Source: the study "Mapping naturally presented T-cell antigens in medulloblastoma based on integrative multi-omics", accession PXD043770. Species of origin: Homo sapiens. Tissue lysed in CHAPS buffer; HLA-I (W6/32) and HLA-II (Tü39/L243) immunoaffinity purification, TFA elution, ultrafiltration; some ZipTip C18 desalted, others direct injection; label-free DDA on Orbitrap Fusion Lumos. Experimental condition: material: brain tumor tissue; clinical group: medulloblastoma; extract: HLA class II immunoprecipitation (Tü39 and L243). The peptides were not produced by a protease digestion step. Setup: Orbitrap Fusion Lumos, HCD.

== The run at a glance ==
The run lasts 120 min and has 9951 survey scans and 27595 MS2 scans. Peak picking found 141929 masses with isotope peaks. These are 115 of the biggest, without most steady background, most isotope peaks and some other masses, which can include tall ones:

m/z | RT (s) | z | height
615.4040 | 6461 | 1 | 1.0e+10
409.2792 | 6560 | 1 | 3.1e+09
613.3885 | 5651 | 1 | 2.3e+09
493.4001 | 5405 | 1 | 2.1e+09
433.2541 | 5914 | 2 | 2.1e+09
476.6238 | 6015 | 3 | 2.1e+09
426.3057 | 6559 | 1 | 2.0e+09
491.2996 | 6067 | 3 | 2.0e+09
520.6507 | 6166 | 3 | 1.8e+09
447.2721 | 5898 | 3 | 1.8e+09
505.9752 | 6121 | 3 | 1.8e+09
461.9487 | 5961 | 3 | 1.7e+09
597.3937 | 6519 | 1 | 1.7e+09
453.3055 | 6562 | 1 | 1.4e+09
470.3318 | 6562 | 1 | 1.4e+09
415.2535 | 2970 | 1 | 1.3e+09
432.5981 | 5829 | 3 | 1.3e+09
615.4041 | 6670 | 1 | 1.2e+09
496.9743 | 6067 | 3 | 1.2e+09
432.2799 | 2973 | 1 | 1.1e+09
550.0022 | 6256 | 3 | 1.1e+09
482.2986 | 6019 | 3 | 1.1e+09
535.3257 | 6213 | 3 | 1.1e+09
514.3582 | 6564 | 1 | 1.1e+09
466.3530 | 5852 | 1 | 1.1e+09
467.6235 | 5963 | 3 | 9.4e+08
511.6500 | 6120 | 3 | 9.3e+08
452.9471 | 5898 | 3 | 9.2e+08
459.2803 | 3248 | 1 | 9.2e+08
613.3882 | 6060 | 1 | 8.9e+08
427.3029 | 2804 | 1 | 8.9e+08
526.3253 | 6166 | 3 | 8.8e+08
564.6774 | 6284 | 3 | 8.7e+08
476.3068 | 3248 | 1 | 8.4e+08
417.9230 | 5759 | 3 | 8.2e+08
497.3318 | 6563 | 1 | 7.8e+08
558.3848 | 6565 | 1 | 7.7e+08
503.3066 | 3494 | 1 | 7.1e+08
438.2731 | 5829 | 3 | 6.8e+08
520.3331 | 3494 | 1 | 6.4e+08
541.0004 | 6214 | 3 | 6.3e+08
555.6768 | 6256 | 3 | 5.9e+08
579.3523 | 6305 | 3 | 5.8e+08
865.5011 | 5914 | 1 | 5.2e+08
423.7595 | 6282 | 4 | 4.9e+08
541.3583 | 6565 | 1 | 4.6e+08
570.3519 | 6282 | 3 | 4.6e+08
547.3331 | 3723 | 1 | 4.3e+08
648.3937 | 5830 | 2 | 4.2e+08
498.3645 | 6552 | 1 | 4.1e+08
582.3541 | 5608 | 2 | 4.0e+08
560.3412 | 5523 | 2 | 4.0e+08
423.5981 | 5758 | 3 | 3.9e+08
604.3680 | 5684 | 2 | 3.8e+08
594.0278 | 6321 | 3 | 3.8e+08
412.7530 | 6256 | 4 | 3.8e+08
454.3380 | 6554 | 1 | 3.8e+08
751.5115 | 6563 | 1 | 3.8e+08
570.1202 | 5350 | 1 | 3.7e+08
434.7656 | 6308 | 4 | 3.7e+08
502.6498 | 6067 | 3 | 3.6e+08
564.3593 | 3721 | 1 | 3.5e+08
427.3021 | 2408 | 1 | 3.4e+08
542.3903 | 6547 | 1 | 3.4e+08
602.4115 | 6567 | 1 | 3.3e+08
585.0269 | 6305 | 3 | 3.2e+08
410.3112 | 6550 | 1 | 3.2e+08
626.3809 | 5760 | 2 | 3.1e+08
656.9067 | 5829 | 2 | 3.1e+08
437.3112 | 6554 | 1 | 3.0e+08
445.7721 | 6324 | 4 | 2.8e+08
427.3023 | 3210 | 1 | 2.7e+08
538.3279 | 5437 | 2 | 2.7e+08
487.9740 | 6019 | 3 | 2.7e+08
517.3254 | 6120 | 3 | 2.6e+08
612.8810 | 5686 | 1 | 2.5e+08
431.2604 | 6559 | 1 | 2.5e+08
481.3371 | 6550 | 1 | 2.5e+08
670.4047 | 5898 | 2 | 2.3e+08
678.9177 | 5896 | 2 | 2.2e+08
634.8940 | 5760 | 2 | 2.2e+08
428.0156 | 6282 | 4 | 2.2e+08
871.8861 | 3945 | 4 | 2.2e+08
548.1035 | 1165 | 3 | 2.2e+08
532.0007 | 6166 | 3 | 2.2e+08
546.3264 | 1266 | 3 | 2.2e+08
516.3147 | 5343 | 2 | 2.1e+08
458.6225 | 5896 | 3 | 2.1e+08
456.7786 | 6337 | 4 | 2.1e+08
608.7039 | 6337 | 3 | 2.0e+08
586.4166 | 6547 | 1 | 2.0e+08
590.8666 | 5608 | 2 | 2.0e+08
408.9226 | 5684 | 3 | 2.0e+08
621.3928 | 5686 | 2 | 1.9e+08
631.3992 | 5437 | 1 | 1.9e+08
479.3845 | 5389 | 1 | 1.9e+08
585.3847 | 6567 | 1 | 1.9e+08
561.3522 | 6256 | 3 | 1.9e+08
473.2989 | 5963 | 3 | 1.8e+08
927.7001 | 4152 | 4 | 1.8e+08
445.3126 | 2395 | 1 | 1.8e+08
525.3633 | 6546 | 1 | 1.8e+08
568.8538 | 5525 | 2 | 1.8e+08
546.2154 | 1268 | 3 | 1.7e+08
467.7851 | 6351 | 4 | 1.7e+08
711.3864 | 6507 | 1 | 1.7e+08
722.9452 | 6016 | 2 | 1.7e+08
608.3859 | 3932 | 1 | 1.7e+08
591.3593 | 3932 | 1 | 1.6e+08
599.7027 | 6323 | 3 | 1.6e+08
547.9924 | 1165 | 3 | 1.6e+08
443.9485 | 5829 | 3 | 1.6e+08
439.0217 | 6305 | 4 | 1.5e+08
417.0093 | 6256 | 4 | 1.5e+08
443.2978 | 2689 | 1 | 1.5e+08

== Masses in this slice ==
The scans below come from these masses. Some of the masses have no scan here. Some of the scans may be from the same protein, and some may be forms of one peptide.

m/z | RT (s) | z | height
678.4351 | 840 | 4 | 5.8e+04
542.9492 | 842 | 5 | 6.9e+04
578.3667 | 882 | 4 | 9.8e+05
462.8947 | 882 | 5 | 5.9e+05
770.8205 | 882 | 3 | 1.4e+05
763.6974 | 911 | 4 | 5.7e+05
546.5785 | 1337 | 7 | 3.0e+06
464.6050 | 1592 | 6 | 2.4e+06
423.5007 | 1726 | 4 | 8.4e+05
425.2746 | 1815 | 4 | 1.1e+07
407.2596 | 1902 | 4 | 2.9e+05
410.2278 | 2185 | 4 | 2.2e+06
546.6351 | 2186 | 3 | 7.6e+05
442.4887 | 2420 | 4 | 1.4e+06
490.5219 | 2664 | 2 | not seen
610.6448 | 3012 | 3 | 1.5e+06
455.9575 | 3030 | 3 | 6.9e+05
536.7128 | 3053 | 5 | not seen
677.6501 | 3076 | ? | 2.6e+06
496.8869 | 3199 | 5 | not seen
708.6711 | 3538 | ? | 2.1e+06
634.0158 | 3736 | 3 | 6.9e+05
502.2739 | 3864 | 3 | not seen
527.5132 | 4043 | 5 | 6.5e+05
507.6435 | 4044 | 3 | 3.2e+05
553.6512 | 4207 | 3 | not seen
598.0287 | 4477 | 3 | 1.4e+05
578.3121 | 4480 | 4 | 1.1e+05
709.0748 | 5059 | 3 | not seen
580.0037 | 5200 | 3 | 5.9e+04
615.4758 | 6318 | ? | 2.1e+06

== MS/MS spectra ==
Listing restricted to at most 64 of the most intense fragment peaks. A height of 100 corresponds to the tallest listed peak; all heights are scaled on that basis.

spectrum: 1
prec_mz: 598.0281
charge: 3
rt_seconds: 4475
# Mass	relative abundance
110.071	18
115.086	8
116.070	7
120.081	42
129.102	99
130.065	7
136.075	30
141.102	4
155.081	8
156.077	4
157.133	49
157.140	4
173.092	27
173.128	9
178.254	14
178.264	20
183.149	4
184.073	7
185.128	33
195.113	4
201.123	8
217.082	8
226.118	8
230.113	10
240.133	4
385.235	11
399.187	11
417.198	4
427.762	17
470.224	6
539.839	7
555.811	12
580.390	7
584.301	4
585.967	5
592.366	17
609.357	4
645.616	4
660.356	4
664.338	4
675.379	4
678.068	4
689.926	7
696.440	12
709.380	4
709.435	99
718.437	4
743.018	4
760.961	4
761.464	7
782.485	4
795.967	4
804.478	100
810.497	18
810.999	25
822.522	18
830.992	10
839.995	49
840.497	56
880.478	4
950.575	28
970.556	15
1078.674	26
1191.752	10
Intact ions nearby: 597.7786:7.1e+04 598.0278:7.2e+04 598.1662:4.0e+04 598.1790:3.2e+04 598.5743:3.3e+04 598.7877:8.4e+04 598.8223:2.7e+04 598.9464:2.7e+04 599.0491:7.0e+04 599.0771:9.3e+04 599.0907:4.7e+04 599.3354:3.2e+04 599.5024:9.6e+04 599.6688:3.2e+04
Match: LASESLIKQIPRILGPG
Posterior probability: 0.99
Assigned peaks:
ion	m/z
y2-H2O	155.081
a2	157.133
y2	173.092
internal SL-CO	173.128
b2	185.128
internal SL	201.123
internal SE	217.082
y3	230.113
internal SESL	417.198
b5-H2O	470.224
y10 2+	539.839
y13 2+	696.440
y7	709.435
y14 2+	760.961
y14 2+ isotope	761.464
y15-NH3 2+	795.967
y15 2+	804.478
b15 2+	810.497
b15 2+ isotope	810.999
y8	822.522
y16-H2O 2+	830.992
y16 2+	839.995
y16 2+ isotope	840.497
y9	950.575
b9	970.556
y10	1078.674
y11	1191.752

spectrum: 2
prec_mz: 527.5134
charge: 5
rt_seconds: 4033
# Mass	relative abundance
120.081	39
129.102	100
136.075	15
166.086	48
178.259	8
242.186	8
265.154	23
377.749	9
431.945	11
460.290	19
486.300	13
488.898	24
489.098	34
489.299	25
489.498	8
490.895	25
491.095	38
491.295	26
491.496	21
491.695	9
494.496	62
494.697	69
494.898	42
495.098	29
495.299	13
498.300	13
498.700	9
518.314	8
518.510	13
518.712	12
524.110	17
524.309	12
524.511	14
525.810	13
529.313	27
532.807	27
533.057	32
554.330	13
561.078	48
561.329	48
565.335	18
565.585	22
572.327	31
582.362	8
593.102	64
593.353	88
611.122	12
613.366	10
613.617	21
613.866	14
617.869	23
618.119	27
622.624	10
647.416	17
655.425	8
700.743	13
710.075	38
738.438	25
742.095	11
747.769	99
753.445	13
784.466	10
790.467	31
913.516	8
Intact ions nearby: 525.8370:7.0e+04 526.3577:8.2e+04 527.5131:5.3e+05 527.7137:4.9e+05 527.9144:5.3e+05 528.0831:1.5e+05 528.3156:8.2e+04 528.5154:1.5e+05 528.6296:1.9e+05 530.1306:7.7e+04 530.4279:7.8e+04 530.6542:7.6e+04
Match: RRGGVKRISGLIYEETRGVLKVF
Posterior probability: 0.90
Assigned peaks:
ion	m/z
F immonium	120.081
Y immonium	136.075
y1	166.086
y2	265.154
b12 3+	431.945
y8 2+	460.290
b13 3+	486.300
parent-NH3 5+	524.110
parent-NH3 5+ isotope	524.309
parent-NH3 5+ 2nd isotope	524.511
b14 3+	529.313
b15 3+	572.327
b11-NH3 2+	582.362
b12 2+	647.416
b19 3+	710.075
b20 3+	747.769
b14-H2O 2+	784.466
b21 3+	790.467

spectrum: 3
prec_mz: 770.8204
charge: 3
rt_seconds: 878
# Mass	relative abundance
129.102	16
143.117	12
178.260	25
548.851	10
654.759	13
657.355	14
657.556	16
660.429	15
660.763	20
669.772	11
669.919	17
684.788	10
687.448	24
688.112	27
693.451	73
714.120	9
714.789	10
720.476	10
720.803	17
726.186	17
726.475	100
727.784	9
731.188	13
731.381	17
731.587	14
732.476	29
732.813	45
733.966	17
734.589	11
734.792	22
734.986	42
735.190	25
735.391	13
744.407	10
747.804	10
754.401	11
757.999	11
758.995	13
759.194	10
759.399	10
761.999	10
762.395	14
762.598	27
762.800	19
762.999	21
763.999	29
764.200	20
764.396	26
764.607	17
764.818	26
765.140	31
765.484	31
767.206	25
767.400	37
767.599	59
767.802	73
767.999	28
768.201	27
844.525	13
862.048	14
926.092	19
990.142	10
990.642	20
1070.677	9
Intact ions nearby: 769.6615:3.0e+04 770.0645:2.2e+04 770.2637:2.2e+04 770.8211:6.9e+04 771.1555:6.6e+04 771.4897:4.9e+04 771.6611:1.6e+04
Match: AVGKNKRLTKGGKKGAKKKVVD
Posterior probability: 0.90
Assigned peaks:
ion	m/z
a2	143.117
b10 2+	548.851
b13 2+	669.919
y20 3+	714.120
b14 2+	733.966
parent-H2O 3+	764.818
parent-NH3 3+	765.140
y8	844.525
b17 2+	862.048
b18 2+	926.092
b19 2+	990.142
b19 2+ isotope	990.642
y20 2+	1070.677

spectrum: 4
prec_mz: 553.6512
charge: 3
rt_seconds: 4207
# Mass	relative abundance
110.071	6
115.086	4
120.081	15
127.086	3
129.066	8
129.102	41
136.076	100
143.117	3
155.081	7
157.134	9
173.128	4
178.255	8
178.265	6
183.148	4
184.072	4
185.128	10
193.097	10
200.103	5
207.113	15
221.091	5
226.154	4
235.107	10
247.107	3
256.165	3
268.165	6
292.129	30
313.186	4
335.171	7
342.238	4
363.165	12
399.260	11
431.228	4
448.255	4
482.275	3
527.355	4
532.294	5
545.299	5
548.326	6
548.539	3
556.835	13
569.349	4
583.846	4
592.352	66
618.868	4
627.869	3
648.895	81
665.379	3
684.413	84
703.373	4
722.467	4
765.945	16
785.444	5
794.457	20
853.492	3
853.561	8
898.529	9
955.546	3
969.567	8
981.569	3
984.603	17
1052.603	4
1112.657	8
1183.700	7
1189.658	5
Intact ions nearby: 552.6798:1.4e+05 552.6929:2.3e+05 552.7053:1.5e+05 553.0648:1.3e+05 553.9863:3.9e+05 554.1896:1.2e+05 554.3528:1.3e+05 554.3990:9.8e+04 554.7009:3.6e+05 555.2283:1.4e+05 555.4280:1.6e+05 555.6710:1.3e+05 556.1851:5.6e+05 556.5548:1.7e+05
Match: AGYALAQMGRLKGPLL
Posterior probability: 0.99
Assigned peaks:
ion	m/z
internal GP-CO	127.086
b2	129.066
Y immonium	136.076
internal GP	155.081
internal AL-CO	157.134
internal AL	185.128
internal GY-CO	193.097
internal AQ	200.103
internal YA-CO	207.113
internal GY	221.091
internal YA	235.107
internal ALA	256.165
internal GPL	268.165
b3	292.129
internal LAQ	313.186
a4	335.171
y3	342.238
b4	363.165
y4	399.260
y5	527.355
y10-NH3 2+	548.326
y10 2+	556.835
y11 2+	592.352
y12 2+	648.895
y13 2+	684.413
y14 2+	765.945
y15 2+	794.457
y8	853.561
y9	984.603
y10	1112.657
y11	1183.700

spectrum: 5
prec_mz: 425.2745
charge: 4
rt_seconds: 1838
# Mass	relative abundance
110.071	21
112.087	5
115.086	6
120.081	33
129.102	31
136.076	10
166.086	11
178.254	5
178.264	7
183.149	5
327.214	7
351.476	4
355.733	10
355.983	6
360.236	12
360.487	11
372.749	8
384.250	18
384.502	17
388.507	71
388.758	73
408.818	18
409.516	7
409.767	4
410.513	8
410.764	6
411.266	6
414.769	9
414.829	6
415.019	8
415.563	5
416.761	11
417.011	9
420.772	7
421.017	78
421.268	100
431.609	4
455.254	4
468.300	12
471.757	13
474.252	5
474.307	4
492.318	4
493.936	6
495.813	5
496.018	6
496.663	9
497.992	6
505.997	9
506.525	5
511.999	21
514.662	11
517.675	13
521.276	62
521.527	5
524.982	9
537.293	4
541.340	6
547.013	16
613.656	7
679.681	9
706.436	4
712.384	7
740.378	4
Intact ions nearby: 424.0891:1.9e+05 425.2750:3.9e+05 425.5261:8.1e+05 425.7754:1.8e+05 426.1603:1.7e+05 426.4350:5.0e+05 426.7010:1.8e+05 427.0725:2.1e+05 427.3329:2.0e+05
Match: not identified

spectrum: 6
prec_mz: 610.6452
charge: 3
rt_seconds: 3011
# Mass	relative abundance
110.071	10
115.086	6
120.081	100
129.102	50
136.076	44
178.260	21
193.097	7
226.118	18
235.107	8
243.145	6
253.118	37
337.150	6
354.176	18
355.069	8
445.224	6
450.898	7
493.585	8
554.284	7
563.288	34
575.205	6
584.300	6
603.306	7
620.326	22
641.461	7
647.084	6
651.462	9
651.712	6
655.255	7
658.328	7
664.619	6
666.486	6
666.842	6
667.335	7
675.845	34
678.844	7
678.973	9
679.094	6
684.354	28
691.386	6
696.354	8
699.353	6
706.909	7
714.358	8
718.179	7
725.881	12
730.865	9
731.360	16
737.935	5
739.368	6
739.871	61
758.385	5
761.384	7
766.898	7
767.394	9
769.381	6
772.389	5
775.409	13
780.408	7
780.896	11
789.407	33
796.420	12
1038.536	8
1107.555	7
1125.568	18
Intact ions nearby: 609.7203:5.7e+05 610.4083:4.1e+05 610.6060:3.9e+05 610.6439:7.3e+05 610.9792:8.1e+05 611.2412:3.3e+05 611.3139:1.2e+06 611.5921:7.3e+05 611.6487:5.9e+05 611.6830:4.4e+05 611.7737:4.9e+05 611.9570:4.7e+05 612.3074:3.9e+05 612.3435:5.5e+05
Match: KIRAYYENSPQQVFS
Posterior probability: 0.90
Assigned peaks:
ion	m/z
F immonium	120.081
Y immonium	136.076
internal PQ	226.118
y2-H2O	235.107
y2	253.118
internal PQQ	354.176
b9-H2O 2+	554.284
b9 2+	563.288
b10-NH3 2+	603.306
b11-H2O 2+	666.842
b11-NH3 2+	667.335
b11 2+	675.845
b12-H2O 2+	730.865
b12-NH3 2+	731.360
b12 2+	739.871
b13-H2O 2+	780.408
b13-NH3 2+	780.896
b13 2+	789.407
b8	1038.536
b9-H2O	1107.555
b9	1125.568

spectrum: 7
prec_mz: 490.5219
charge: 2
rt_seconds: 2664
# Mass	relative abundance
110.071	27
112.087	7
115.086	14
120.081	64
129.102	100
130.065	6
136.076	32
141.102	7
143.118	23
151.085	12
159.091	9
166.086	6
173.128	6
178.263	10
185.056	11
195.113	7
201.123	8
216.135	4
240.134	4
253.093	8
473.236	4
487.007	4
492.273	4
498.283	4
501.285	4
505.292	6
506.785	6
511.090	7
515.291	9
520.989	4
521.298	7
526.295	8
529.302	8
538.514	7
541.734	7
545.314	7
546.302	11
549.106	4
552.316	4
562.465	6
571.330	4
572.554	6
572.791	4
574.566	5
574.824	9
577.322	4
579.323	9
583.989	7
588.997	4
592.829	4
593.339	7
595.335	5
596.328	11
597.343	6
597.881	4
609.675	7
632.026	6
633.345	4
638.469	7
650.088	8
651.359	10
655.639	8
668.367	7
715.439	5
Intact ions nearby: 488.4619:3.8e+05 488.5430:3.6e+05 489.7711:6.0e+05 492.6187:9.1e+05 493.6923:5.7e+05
Match: unassigned

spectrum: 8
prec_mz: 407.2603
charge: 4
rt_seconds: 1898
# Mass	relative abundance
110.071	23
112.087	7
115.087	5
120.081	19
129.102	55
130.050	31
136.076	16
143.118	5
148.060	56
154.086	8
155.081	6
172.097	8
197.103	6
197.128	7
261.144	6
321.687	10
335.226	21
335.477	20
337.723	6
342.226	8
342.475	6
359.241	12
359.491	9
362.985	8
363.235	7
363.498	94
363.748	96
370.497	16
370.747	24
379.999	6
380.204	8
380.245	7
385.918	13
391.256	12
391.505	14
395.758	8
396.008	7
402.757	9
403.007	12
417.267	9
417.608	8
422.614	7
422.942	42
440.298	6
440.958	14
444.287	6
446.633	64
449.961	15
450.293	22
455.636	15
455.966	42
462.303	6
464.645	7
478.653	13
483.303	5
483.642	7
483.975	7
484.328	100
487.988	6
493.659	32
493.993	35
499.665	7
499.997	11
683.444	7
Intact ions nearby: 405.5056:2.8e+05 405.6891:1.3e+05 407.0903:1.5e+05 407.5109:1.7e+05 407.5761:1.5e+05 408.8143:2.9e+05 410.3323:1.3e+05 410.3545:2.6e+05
Match: RSRIEVLKRKVIE
Posterior probability: 0.90
Assigned peaks:
ion	m/z
R-NH3 immonium	112.087
y1-H2O	130.050
y1	148.060
y2	261.144
b5 2+	321.687
b9 3+	380.245
parent-H2O 4+	402.757
parent-NH3 4+	403.007
b10 3+	422.942
b11 3+	455.966
b8-NH3 2+	483.303
b12 3+	493.659
b12 3+ isotope	493.993
b11 2+	683.444

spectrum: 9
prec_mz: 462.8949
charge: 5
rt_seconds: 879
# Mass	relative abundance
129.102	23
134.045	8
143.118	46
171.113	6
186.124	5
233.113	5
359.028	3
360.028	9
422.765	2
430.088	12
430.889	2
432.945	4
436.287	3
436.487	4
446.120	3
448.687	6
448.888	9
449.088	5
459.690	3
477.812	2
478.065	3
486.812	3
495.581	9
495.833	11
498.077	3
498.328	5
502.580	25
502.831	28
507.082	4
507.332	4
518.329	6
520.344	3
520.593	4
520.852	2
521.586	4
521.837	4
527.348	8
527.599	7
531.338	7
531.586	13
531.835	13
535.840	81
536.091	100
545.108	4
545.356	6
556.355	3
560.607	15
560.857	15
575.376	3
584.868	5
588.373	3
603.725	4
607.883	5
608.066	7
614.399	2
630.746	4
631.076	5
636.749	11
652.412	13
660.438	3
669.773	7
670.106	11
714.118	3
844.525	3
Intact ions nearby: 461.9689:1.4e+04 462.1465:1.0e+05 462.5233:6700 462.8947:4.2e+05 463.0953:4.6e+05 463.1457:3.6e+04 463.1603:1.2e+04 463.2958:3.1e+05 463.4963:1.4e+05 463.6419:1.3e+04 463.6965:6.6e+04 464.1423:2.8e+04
Match: AVGKNKRLTKGGKKGAKKKVVD
Posterior probability: 0.90
Assigned peaks:
ion	m/z
y1	134.045
a2	143.118
b2	171.113
y2	233.113
y8 2+	422.765
y21 5+	448.687
y21 5+ isotope	448.888
y21 5+ 2nd isotope	449.088
y9-H2O 2+	477.812
y9 2+	486.812
y5	588.373
y12 2+	607.883
y17 3+	614.399
y18 3+	652.412
y20 3+	714.118
y8	844.525

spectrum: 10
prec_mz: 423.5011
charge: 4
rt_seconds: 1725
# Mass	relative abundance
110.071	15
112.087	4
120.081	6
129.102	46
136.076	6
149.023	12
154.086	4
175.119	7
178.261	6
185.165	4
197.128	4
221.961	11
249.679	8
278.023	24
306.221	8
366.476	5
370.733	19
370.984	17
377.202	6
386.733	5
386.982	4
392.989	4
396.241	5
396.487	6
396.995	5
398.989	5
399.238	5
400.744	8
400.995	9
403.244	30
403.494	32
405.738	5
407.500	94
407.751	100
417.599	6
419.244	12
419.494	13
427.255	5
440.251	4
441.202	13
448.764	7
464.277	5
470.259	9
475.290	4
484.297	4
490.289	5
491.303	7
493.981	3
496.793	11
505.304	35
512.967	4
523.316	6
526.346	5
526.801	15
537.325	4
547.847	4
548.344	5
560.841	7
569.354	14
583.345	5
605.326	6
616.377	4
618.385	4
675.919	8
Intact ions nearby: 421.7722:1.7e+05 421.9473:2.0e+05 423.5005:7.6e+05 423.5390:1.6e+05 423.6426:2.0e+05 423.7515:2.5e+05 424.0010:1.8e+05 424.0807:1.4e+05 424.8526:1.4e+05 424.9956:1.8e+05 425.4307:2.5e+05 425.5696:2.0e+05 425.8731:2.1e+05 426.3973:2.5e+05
Match: M[+15.9949]RHLKIVYRRFR
Posterior probability: 0.98
Assigned peaks:
ion	m/z
H immonium	110.071
R-NH3 immonium	112.087
F immonium	120.081
Y immonium	136.076
y1	175.119
b3-CH4SO	377.202
parent-CH4SO 4+	407.500
parent-CH4SO 4+ isotope	407.751
y9 3+	417.599
parent-NH3 4+	419.244
parent-NH3 4+ isotope	419.494
y6-NH3 2+	440.251
b3	441.202
y6 2+	448.764
b4-CH4SO	490.289
y7-NH3 2+	496.793
y7 2+	505.304
y8-NH3 2+	560.841
y8 2+	569.354
y4-H2O	616.377
b5-CH4SO	618.385

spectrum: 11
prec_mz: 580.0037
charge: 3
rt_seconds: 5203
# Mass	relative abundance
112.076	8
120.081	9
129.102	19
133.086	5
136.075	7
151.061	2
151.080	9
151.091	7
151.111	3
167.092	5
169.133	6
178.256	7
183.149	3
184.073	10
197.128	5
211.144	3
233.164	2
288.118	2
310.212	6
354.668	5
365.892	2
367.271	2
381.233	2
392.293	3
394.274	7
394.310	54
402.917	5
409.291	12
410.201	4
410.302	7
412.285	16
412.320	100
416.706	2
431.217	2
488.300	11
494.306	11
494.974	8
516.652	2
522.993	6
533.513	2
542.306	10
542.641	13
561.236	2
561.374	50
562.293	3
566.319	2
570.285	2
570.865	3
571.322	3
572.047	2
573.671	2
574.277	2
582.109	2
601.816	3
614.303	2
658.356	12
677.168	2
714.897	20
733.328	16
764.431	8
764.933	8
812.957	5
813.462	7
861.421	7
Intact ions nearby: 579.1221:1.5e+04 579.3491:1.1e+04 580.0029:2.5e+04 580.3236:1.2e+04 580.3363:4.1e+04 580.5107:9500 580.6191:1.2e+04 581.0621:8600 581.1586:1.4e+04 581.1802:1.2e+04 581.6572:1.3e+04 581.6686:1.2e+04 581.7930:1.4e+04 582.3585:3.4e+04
Match: LPVILDIIKGEMSRPG
Posterior probability: 0.90
Assigned peaks:
ion	m/z
a2	183.149
b2	211.144
b3	310.212
y8 2+	431.217
y15 3+	542.306
y15 3+ isotope	542.641
y11 2+	601.816
y12 2+	658.356
y13 2+	714.897
y7	733.328
y14 2+	764.431
y14 2+ isotope	764.933
y15 2+	812.957
y15 2+ isotope	813.462
y8	861.421

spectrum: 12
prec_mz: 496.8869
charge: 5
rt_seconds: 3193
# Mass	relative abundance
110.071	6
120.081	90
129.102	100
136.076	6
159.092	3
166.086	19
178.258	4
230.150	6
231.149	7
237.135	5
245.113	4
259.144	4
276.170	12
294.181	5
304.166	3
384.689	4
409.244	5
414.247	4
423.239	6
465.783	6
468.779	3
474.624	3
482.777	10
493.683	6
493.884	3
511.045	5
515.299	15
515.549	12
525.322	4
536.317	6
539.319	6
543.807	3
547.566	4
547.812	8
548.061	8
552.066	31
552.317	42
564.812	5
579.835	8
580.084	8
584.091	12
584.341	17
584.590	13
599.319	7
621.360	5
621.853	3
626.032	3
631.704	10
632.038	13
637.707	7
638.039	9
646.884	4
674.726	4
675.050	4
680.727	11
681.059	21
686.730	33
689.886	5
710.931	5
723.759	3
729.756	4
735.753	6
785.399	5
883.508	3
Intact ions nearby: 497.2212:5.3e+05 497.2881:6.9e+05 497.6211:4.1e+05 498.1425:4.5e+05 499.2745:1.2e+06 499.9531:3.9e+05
Match: FKFPGRQKIHISKKWGFTKF
Posterior probability: 0.90
Assigned peaks:
ion	m/z
H immonium	110.071
F immonium	120.081
W immonium	159.092
y1	166.086
b2-NH3	259.144
b2	276.170
y2	294.181
y6-NH3 2+	384.689
b3	423.239
y9 2+	564.812
y5	599.319
y10 2+	621.360
y17 3+	686.730
y11 2+	689.886
b18 3+	729.756
y18 3+	735.753
y6	785.399

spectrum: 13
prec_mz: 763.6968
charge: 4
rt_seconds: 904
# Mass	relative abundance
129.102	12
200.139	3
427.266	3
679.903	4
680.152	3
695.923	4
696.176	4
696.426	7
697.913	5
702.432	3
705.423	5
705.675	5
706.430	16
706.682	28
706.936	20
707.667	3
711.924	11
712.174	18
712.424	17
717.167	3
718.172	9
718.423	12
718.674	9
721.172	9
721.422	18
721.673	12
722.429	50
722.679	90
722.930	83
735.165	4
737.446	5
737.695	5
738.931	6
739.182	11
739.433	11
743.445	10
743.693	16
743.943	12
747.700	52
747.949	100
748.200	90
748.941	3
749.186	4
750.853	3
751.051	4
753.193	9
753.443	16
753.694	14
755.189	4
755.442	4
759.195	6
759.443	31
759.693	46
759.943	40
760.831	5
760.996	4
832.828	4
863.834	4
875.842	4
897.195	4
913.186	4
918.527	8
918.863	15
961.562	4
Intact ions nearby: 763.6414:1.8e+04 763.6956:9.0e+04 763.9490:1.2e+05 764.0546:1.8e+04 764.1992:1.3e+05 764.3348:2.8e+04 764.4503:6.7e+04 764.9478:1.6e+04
Match: VAKQEKKKKKTGRAKRRM[+15.9949]QYNRRF
Posterior probability: 0.60
Assigned peaks:
ion	m/z
b4	427.266
y22 4+	721.172
y22 4+ isotope	721.422
y22 4+ 2nd isotope	721.673
y23 4+	738.931
y23 4+ isotope	739.182
y23 4+ 2nd isotope	739.433
parent-CH4SO 4+	747.700
parent-CH4SO 4+ isotope	747.949
parent-CH4SO 4+ 2nd isotope	748.200
parent-H2O 4+	759.195
parent-NH3 4+	759.443
parent-NH3 4+ isotope	759.693
parent-NH3 4+ 2nd isotope	759.943
y19 3+	832.828
y20 3+	875.842
y21 3+	918.527
y21 3+ isotope	918.863

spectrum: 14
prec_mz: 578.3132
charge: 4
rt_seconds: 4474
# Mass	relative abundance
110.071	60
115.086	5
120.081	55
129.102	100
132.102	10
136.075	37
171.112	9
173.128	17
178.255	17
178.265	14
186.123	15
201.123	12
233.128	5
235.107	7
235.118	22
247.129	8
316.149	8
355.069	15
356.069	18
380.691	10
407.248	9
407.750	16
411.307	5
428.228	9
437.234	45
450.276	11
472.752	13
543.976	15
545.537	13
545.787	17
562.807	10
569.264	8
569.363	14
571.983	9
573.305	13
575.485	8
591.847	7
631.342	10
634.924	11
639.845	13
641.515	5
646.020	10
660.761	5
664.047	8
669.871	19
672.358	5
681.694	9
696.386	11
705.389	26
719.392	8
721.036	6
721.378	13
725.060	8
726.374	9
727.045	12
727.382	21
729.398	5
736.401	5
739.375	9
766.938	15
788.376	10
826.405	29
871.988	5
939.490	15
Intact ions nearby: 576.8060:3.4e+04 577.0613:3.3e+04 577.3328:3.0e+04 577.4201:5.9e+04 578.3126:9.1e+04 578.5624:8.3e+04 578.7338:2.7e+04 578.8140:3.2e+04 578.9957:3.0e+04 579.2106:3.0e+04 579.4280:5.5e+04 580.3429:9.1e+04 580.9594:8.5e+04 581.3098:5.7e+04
Match: HPYKDFIATLGKLSGLHGQDL
Posterior probability: 0.99
Assigned peaks:
ion	m/z
H immonium	110.071
F immonium	120.081
y1	132.102
Y immonium	136.075
b2	235.118
y2	247.129
y11 2+	562.807
y5	569.264
b18 3+	646.020
y13 2+	669.871
y14-H2O 2+	696.386
y14 2+	705.389
y20 3+	725.060
b20 3+	727.045
b20 3+ isotope	727.382
y7	739.375
b6	788.376
y8	826.405
y9	939.490

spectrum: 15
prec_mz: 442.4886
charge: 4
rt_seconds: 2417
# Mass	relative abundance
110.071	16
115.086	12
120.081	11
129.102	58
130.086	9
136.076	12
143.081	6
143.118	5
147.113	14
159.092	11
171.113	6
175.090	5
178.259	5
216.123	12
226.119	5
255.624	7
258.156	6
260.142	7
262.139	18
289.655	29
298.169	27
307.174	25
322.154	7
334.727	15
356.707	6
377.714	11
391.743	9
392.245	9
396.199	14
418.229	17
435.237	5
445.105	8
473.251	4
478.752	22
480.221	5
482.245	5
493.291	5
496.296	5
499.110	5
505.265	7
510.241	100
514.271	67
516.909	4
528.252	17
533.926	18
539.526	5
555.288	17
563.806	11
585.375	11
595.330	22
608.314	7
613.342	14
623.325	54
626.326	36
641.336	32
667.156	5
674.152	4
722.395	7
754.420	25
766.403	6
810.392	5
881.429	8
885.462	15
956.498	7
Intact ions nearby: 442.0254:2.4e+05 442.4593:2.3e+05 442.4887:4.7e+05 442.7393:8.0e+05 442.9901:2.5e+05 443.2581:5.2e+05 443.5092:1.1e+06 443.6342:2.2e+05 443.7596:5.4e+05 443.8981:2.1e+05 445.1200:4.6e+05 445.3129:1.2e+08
Match: EGARNIVAAMKAHGVDK
Posterior probability: 0.99
Assigned peaks:
ion	m/z
H immonium	110.071
internal AA-CO	115.086
y1-H2O	129.102
y1-NH3	130.086
internal AA	143.081
internal VA-CO	143.118
y1	147.113
internal VA	171.113
b5-H2O 2+	255.624
internal MK	260.142
y2	262.139
y7 2+	377.714
b4-H2O	396.199
y4	418.229
y9 2+	478.752
y10-H2O 2+	505.265
b5-H2O	510.241
y10 2+	514.271
b5	528.252
y5	555.288
y11 2+	563.806
y6-H2O	608.314
a6	613.342
b6-H2O	623.325
y6	626.326
b6	641.336
b7-H2O	722.395
y7	754.420
y8	885.462
y9	956.498

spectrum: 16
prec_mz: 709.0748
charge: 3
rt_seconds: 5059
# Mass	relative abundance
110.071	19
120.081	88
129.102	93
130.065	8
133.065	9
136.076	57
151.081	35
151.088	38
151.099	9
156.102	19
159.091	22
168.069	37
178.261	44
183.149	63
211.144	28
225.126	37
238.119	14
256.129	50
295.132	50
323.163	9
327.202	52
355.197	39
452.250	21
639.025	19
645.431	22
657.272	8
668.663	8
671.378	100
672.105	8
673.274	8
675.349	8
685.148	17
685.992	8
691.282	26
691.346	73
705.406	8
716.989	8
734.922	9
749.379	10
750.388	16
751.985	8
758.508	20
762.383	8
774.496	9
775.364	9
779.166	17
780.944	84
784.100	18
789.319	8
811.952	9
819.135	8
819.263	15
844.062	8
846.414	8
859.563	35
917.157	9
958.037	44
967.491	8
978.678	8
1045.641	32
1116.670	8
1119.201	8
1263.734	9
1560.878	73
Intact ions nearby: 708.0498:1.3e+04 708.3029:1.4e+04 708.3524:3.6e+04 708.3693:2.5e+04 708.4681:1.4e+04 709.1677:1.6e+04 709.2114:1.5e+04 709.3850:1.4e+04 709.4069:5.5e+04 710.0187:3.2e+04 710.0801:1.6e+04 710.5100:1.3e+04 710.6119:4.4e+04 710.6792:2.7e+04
Match: LPPSAVPAEFAWTIKLTGVK
Posterior probability: 0.90
Assigned peaks:
ion	m/z
F immonium	120.081
y1-H2O	129.102
W immonium	159.091
a2	183.149
b2	211.144
internal PSA-H2O	238.119
internal PSA	256.129
internal PSAV	355.197
internal PPSAV	452.250
y18 3+	639.025
y6	645.431
y19 3+	671.378
y7	758.508
y14 2+	780.944
y8	859.563
y18 2+	958.037
y9	1045.641
y10	1116.670
y11	1263.734
y14	1560.878

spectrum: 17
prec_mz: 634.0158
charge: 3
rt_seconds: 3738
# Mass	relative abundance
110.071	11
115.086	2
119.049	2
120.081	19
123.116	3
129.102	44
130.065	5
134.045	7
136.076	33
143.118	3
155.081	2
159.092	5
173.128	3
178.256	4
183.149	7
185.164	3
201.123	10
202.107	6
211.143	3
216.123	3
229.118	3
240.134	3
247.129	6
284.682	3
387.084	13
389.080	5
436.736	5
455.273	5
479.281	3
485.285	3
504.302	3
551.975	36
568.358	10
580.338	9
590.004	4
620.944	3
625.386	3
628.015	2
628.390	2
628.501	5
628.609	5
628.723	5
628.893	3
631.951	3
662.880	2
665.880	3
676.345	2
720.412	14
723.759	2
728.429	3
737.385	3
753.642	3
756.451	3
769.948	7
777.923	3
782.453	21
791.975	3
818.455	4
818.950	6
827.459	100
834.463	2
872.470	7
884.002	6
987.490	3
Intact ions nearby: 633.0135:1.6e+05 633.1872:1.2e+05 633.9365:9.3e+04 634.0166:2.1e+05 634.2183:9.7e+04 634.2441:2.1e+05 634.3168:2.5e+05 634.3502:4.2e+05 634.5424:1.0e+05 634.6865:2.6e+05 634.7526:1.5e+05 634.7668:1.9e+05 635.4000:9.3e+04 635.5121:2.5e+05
Match: VRAQLVDMKRLEVDID
Posterior probability: 0.90
Assigned peaks:
ion	m/z
b2-NH3 2+	120.081
y1	134.045
y2-H2O	229.118
y2	247.129
b5 2+	284.682
b4	455.273
b5	568.358
parent-H2O 3+	628.015
b12 2+	720.412
b13 2+	769.948
b7	782.453
b14-H2O 2+	818.455
b14-NH3 2+	818.950
b14 2+	827.459
b15 2+	884.002

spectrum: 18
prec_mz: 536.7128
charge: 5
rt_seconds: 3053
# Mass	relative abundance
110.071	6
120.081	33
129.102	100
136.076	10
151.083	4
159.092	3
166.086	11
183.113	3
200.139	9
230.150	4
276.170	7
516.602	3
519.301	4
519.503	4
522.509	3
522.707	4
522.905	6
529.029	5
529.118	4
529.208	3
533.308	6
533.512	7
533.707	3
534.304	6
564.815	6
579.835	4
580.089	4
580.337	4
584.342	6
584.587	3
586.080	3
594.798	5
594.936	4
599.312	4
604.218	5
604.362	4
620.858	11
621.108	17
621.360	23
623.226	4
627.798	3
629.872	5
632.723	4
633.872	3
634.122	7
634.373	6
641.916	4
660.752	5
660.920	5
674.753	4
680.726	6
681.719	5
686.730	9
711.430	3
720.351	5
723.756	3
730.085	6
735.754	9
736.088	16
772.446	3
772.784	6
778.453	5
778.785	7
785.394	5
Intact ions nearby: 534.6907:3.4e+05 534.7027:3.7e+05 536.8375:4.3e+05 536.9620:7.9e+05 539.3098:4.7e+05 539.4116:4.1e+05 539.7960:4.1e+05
Compared with scan 12, the neutral mass is about 199.13 Da heavier. Recurring here: scan 12's y1, y6, y9 2+, y10 2+, y17 3+ and y18 3+.
Match: AKFKFPGRQKIHISKKWGFTKF
Posterior probability: 0.90
Assigned peaks:
ion	m/z
H immonium	110.071
F immonium	120.081
W immonium	159.092
y1	166.086
b2-NH3	183.113
b2	200.139
y2-H2O	276.170
y21 5+	522.509
y21 5+ isotope	522.707
y21 5+ 2nd isotope	522.905
parent-NH3 5+	533.308
parent-NH3 5+ isotope	533.512
y9 2+	564.815
b5-H2O	604.362
y10 2+	621.360
y17 3+	686.730
y18 3+	735.754
y18 3+ isotope	736.088
y19 3+	778.453
y19 3+ isotope	778.785
y6	785.394

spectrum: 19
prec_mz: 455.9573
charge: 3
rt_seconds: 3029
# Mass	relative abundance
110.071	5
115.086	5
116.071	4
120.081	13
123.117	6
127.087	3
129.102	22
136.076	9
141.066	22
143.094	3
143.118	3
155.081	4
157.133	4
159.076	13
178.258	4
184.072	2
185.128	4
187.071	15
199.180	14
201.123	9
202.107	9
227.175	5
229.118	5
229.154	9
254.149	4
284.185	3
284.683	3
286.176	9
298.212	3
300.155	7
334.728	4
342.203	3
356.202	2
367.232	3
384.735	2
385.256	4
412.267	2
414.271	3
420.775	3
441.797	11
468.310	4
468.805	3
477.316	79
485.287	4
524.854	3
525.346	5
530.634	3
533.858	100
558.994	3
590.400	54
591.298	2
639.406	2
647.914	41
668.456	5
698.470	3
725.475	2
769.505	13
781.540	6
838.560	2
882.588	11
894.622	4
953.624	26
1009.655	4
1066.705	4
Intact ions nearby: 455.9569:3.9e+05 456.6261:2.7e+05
Match: ADIIALARKKGPL
Posterior probability: 0.99
Assigned peaks:
ion	m/z
internal GP-CO	127.087
internal GP	155.081
internal IA-CO	157.133
a2	159.076
internal IA	185.128
b2	187.071
internal II-CO	199.180
internal DI-CO	201.123
internal II	227.175
internal DI	229.118
y2	229.154
y3	286.176
internal IIA	298.212
b3	300.155
internal DII	342.203
y7 2+	385.256
internal ALAR	412.267
y4	414.271
y8 2+	441.797
y9-NH3 2+	468.805
y9 2+	477.316
y10 2+	533.858
y11 2+	590.400
y12-NH3 2+	639.406
y12 2+	647.914
y6	698.470
y7	769.505
y8	882.588
y9	953.624
y10	1066.705

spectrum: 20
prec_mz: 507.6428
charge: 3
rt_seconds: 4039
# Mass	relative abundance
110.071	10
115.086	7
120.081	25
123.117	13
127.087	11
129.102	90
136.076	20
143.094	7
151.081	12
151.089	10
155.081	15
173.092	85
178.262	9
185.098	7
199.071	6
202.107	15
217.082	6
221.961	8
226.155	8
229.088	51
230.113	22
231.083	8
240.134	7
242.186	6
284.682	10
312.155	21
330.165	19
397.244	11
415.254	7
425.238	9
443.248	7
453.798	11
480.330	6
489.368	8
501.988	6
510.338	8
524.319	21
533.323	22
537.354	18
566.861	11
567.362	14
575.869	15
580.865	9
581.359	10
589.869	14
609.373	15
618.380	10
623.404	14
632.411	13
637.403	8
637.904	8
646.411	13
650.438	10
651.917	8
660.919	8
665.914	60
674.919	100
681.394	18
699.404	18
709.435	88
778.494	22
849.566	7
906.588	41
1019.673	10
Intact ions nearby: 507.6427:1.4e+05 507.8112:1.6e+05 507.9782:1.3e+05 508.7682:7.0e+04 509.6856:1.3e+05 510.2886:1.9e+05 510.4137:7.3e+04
Relative to scan 1, the neutral mass is about 271.16 Da lighter. Shared peaks include scan 1's y2, y3 and y7. Moved by the same mass, divided by the ion's charge: scan 1's b9 to 699.404 (b6 here), b15 2+ to 674.919 (b12 2+ here).
Match: ESLIKQIPRILGPG
Posterior probability: 0.99
Assigned peaks:
ion	m/z
y2-H2O	155.081
y2	173.092
b2-H2O	199.071
b2	217.082
y3	230.113
internal IK	242.186
b3-H2O	312.155
b3	330.165
a4	415.254
b4-H2O	425.238
b4	443.248
internal IPRI	480.330
b9-H2O 2+	524.319
b9 2+	533.323
internal PRILG	537.354
b10-H2O 2+	580.865
b10 2+	589.869
b11-H2O 2+	637.403
b11-H2O 2+ isotope	637.904
b11 2+	646.411
b12-H2O 2+	665.914
b12 2+	674.919
b6-H2O	681.394
b6	699.404
y7	709.435

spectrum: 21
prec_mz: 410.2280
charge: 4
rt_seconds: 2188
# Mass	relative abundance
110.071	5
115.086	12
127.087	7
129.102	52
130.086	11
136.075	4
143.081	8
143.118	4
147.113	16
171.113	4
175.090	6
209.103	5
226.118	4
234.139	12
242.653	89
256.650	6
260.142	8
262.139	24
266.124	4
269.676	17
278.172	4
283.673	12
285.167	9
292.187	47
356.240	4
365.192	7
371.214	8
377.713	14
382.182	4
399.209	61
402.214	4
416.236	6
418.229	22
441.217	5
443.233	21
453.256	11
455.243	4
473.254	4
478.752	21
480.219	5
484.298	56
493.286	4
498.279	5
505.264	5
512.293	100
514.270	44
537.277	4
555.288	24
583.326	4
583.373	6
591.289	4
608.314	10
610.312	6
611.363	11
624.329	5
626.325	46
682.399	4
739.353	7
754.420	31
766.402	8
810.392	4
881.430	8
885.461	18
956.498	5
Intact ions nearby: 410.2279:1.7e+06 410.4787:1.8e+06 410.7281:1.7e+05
Compared with scan 15, this peptide measures about 129.04 Da lighter. Shared peaks include scan 15's y5, y6, y7, y7 2+, y8, y9, y9 2+ and y10 2+. Moved by the same mass: that scan's b5 to 399.209 (b4 here), b6 to 512.293 (b5 here).
Match: GARNIVAAMKAHGVDK
Posterior probability: 0.99
Assigned peaks:
ion	m/z
H immonium	110.071
internal AA-CO	115.086
y1-H2O	129.102
y1-NH3	130.086
internal AA	143.081
internal VA-CO	143.118
y1	147.113
internal VA	171.113
internal AH	209.103
b5 2+	256.650
internal MK	260.142
y2	262.139
internal AHG	266.124
b3	285.167
internal AHGV	365.192
a4	371.214
y7 2+	377.713
b4-NH3	382.182
b4	399.209
internal AAMK	402.214
y4	418.229
y8 2+	443.233
y9 2+	478.752
a5	484.298
b10-NH3 2+	498.279
y10-H2O 2+	505.264
b5	512.293
y10 2+	514.270
y5-H2O	537.277
y5	555.288
y6-H2O	608.314
b6	611.363
y6	626.325
b7	682.399
y7	754.420
y8	885.461
y9	956.498

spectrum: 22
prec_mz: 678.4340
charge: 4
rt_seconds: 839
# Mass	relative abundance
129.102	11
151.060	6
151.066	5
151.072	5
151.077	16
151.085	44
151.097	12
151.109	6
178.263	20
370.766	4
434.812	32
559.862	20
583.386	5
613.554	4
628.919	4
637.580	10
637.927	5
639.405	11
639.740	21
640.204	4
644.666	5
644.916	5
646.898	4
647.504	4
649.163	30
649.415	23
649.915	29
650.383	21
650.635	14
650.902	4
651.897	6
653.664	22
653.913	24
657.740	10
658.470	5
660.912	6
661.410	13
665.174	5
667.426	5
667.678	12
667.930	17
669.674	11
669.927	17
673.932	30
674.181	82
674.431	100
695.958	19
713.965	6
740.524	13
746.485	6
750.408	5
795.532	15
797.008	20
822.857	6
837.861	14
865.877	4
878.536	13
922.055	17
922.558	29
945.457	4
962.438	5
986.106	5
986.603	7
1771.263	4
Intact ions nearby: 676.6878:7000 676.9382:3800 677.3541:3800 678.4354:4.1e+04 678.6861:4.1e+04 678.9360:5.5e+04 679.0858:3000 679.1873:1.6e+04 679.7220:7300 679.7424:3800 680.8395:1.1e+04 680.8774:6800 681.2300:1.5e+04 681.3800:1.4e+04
Match: AKKRKKKSYTTPKKNKHKRKKV
Posterior probability: 0.90
Assigned peaks:
ion	m/z
b6 2+	370.766
b7 2+	434.812
b9 2+	559.862
y9 2+	583.386
b16 3+	639.405
b16 3+ isotope	639.740
b11-H2O 2+	651.897
y16 3+	657.740
y5	658.470
b11 2+	660.912
parent-H2O 4+	673.932
parent-NH3 4+	674.181
parent-NH3 4+ isotope	674.431
y11 2+	695.958
b6	740.524
y12 2+	746.485
y6	795.532
y13 2+	797.008
y20 3+	837.861
y14 2+	878.536
y15 2+	922.055
y15 2+ isotope	922.558
y16 2+	986.106
y16 2+ isotope	986.603

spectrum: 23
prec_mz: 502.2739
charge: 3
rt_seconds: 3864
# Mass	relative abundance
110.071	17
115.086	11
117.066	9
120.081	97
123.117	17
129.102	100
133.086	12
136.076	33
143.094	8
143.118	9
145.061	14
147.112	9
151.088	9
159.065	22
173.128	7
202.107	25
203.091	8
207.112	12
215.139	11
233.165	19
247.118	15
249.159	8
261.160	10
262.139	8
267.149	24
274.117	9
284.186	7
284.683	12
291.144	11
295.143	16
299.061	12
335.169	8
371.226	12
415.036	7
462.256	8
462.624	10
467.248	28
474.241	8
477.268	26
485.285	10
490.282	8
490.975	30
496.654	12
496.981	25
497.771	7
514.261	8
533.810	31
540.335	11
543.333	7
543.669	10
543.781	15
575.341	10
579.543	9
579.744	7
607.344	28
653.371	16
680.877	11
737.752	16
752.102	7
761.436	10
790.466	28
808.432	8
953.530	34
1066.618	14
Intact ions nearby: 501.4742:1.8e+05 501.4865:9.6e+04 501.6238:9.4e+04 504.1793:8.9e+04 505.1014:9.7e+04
Match: GSFFLYSKLTVDK
Posterior probability: 0.99
Assigned peaks:
ion	m/z
a2	117.066
F immonium	120.081
y1-H2O	129.102
Y immonium	136.076
b2	145.061
y1	147.112
y2	262.139
b3-H2O	274.117
y4	462.256
y8 2+	477.268
y9 2+	533.810
y5	575.341
y10 2+	607.344
y11 2+	680.877
y7	790.466
y8	953.530
y9	1066.618

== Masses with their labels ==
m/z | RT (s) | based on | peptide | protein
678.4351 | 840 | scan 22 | AKKRKKKSYTTPKKNKHKRKKV | RPS27A
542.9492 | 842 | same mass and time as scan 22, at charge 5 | AKKRKKKSYTTPKKNKHKRKKV | RPS27A
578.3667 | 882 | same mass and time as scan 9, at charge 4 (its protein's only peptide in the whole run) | AVGKNKRLTKGGKKGAKKKVVD | RPS3A (rests on one peptide)
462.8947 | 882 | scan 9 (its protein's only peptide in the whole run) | AVGKNKRLTKGGKKGAKKKVVD | RPS3A (rests on one peptide)
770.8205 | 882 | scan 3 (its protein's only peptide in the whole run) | AVGKNKRLTKGGKKGAKKKVVD | RPS3A (rests on one peptide)
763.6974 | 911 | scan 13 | VAKQEKKKKKTGRAKRRM[+15.9949]QYNRRF (uncertain) | FAU, if the peptide is right
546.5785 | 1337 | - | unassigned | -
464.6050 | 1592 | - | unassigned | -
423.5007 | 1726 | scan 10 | M[+15.9949]RHLKIVYRRFR | RPL37
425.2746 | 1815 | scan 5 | unassigned | -
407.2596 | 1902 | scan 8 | RSRIEVLKRKVIE | FGA
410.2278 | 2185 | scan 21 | GARNIVAAMKAHGVDK | BLVRB
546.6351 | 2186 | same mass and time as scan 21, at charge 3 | GARNIVAAMKAHGVDK | BLVRB
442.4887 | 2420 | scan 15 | EGARNIVAAMKAHGVDK | BLVRB
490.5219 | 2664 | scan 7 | unassigned | -
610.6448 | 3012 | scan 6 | KIRAYYENSPQQVFS | C3
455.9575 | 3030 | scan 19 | ADIIALARKKGPL | CRMP1
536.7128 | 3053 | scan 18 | AKFKFPGRQKIHISKKWGFTKF | RPL10L (or a close relative)
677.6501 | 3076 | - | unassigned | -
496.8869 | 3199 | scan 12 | FKFPGRQKIHISKKWGFTKF | RPL10L (or a close relative)
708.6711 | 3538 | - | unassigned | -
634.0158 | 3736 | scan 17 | VRAQLVDMKRLEVDID | FGA
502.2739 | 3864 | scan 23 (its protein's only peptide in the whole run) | GSFFLYSKLTVDK | Immunoglobulin gamma-1 heavy chain (P0DOX5) (or a close relative) (rests on one peptide)
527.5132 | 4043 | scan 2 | RRGGVKRISGLIYEETRGVLKVF | H4C1
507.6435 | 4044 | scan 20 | ESLIKQIPRILGPG | RPL10A
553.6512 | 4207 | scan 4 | AGYALAQMGRLKGPLL | C3
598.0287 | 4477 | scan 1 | LASESLIKQIPRILGPG | RPL10A
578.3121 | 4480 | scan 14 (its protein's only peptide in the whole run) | HPYKDFIATLGKLSGLHGQDL | ACP3 (rests on one peptide)
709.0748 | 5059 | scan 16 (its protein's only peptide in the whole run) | LPPSAVPAEFAWTIKLTGVK | FUCA1 (rests on one peptide)
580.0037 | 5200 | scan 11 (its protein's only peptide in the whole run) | LPVILDIIKGEMSRPG | PSAP (rests on one peptide)
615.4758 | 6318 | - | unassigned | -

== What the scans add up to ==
- Scans 1 and 20: 2 peptides of Large ribosomal subunit protein uL1 (RPL10A, P62906). These scans cover residues 111-127 of its 217 residues.
- Scans 4 and 6: 2 peptides of Complement C3 (C3, P01024). These scans cover residues 205-219 and 1192-1207 of its 1663 residues.
- Scans 8 and 17: 2 peptides of Fibrinogen alpha chain (FGA, P02671). These scans cover residues 135-147 and 159-174 of its 866 residues.
- Scans 12 and 18: 2 peptides of Ribosomal protein uL16-like (RPL10L, Q96L21). These scans cover residues 155-176 of its 214 residues. Each could also come from a close relative.
- Scans 15 and 21: 2 peptides of Flavin reductase (NADPH) (BLVRB, P30043). These scans cover residues 89-105 of its 206 residues.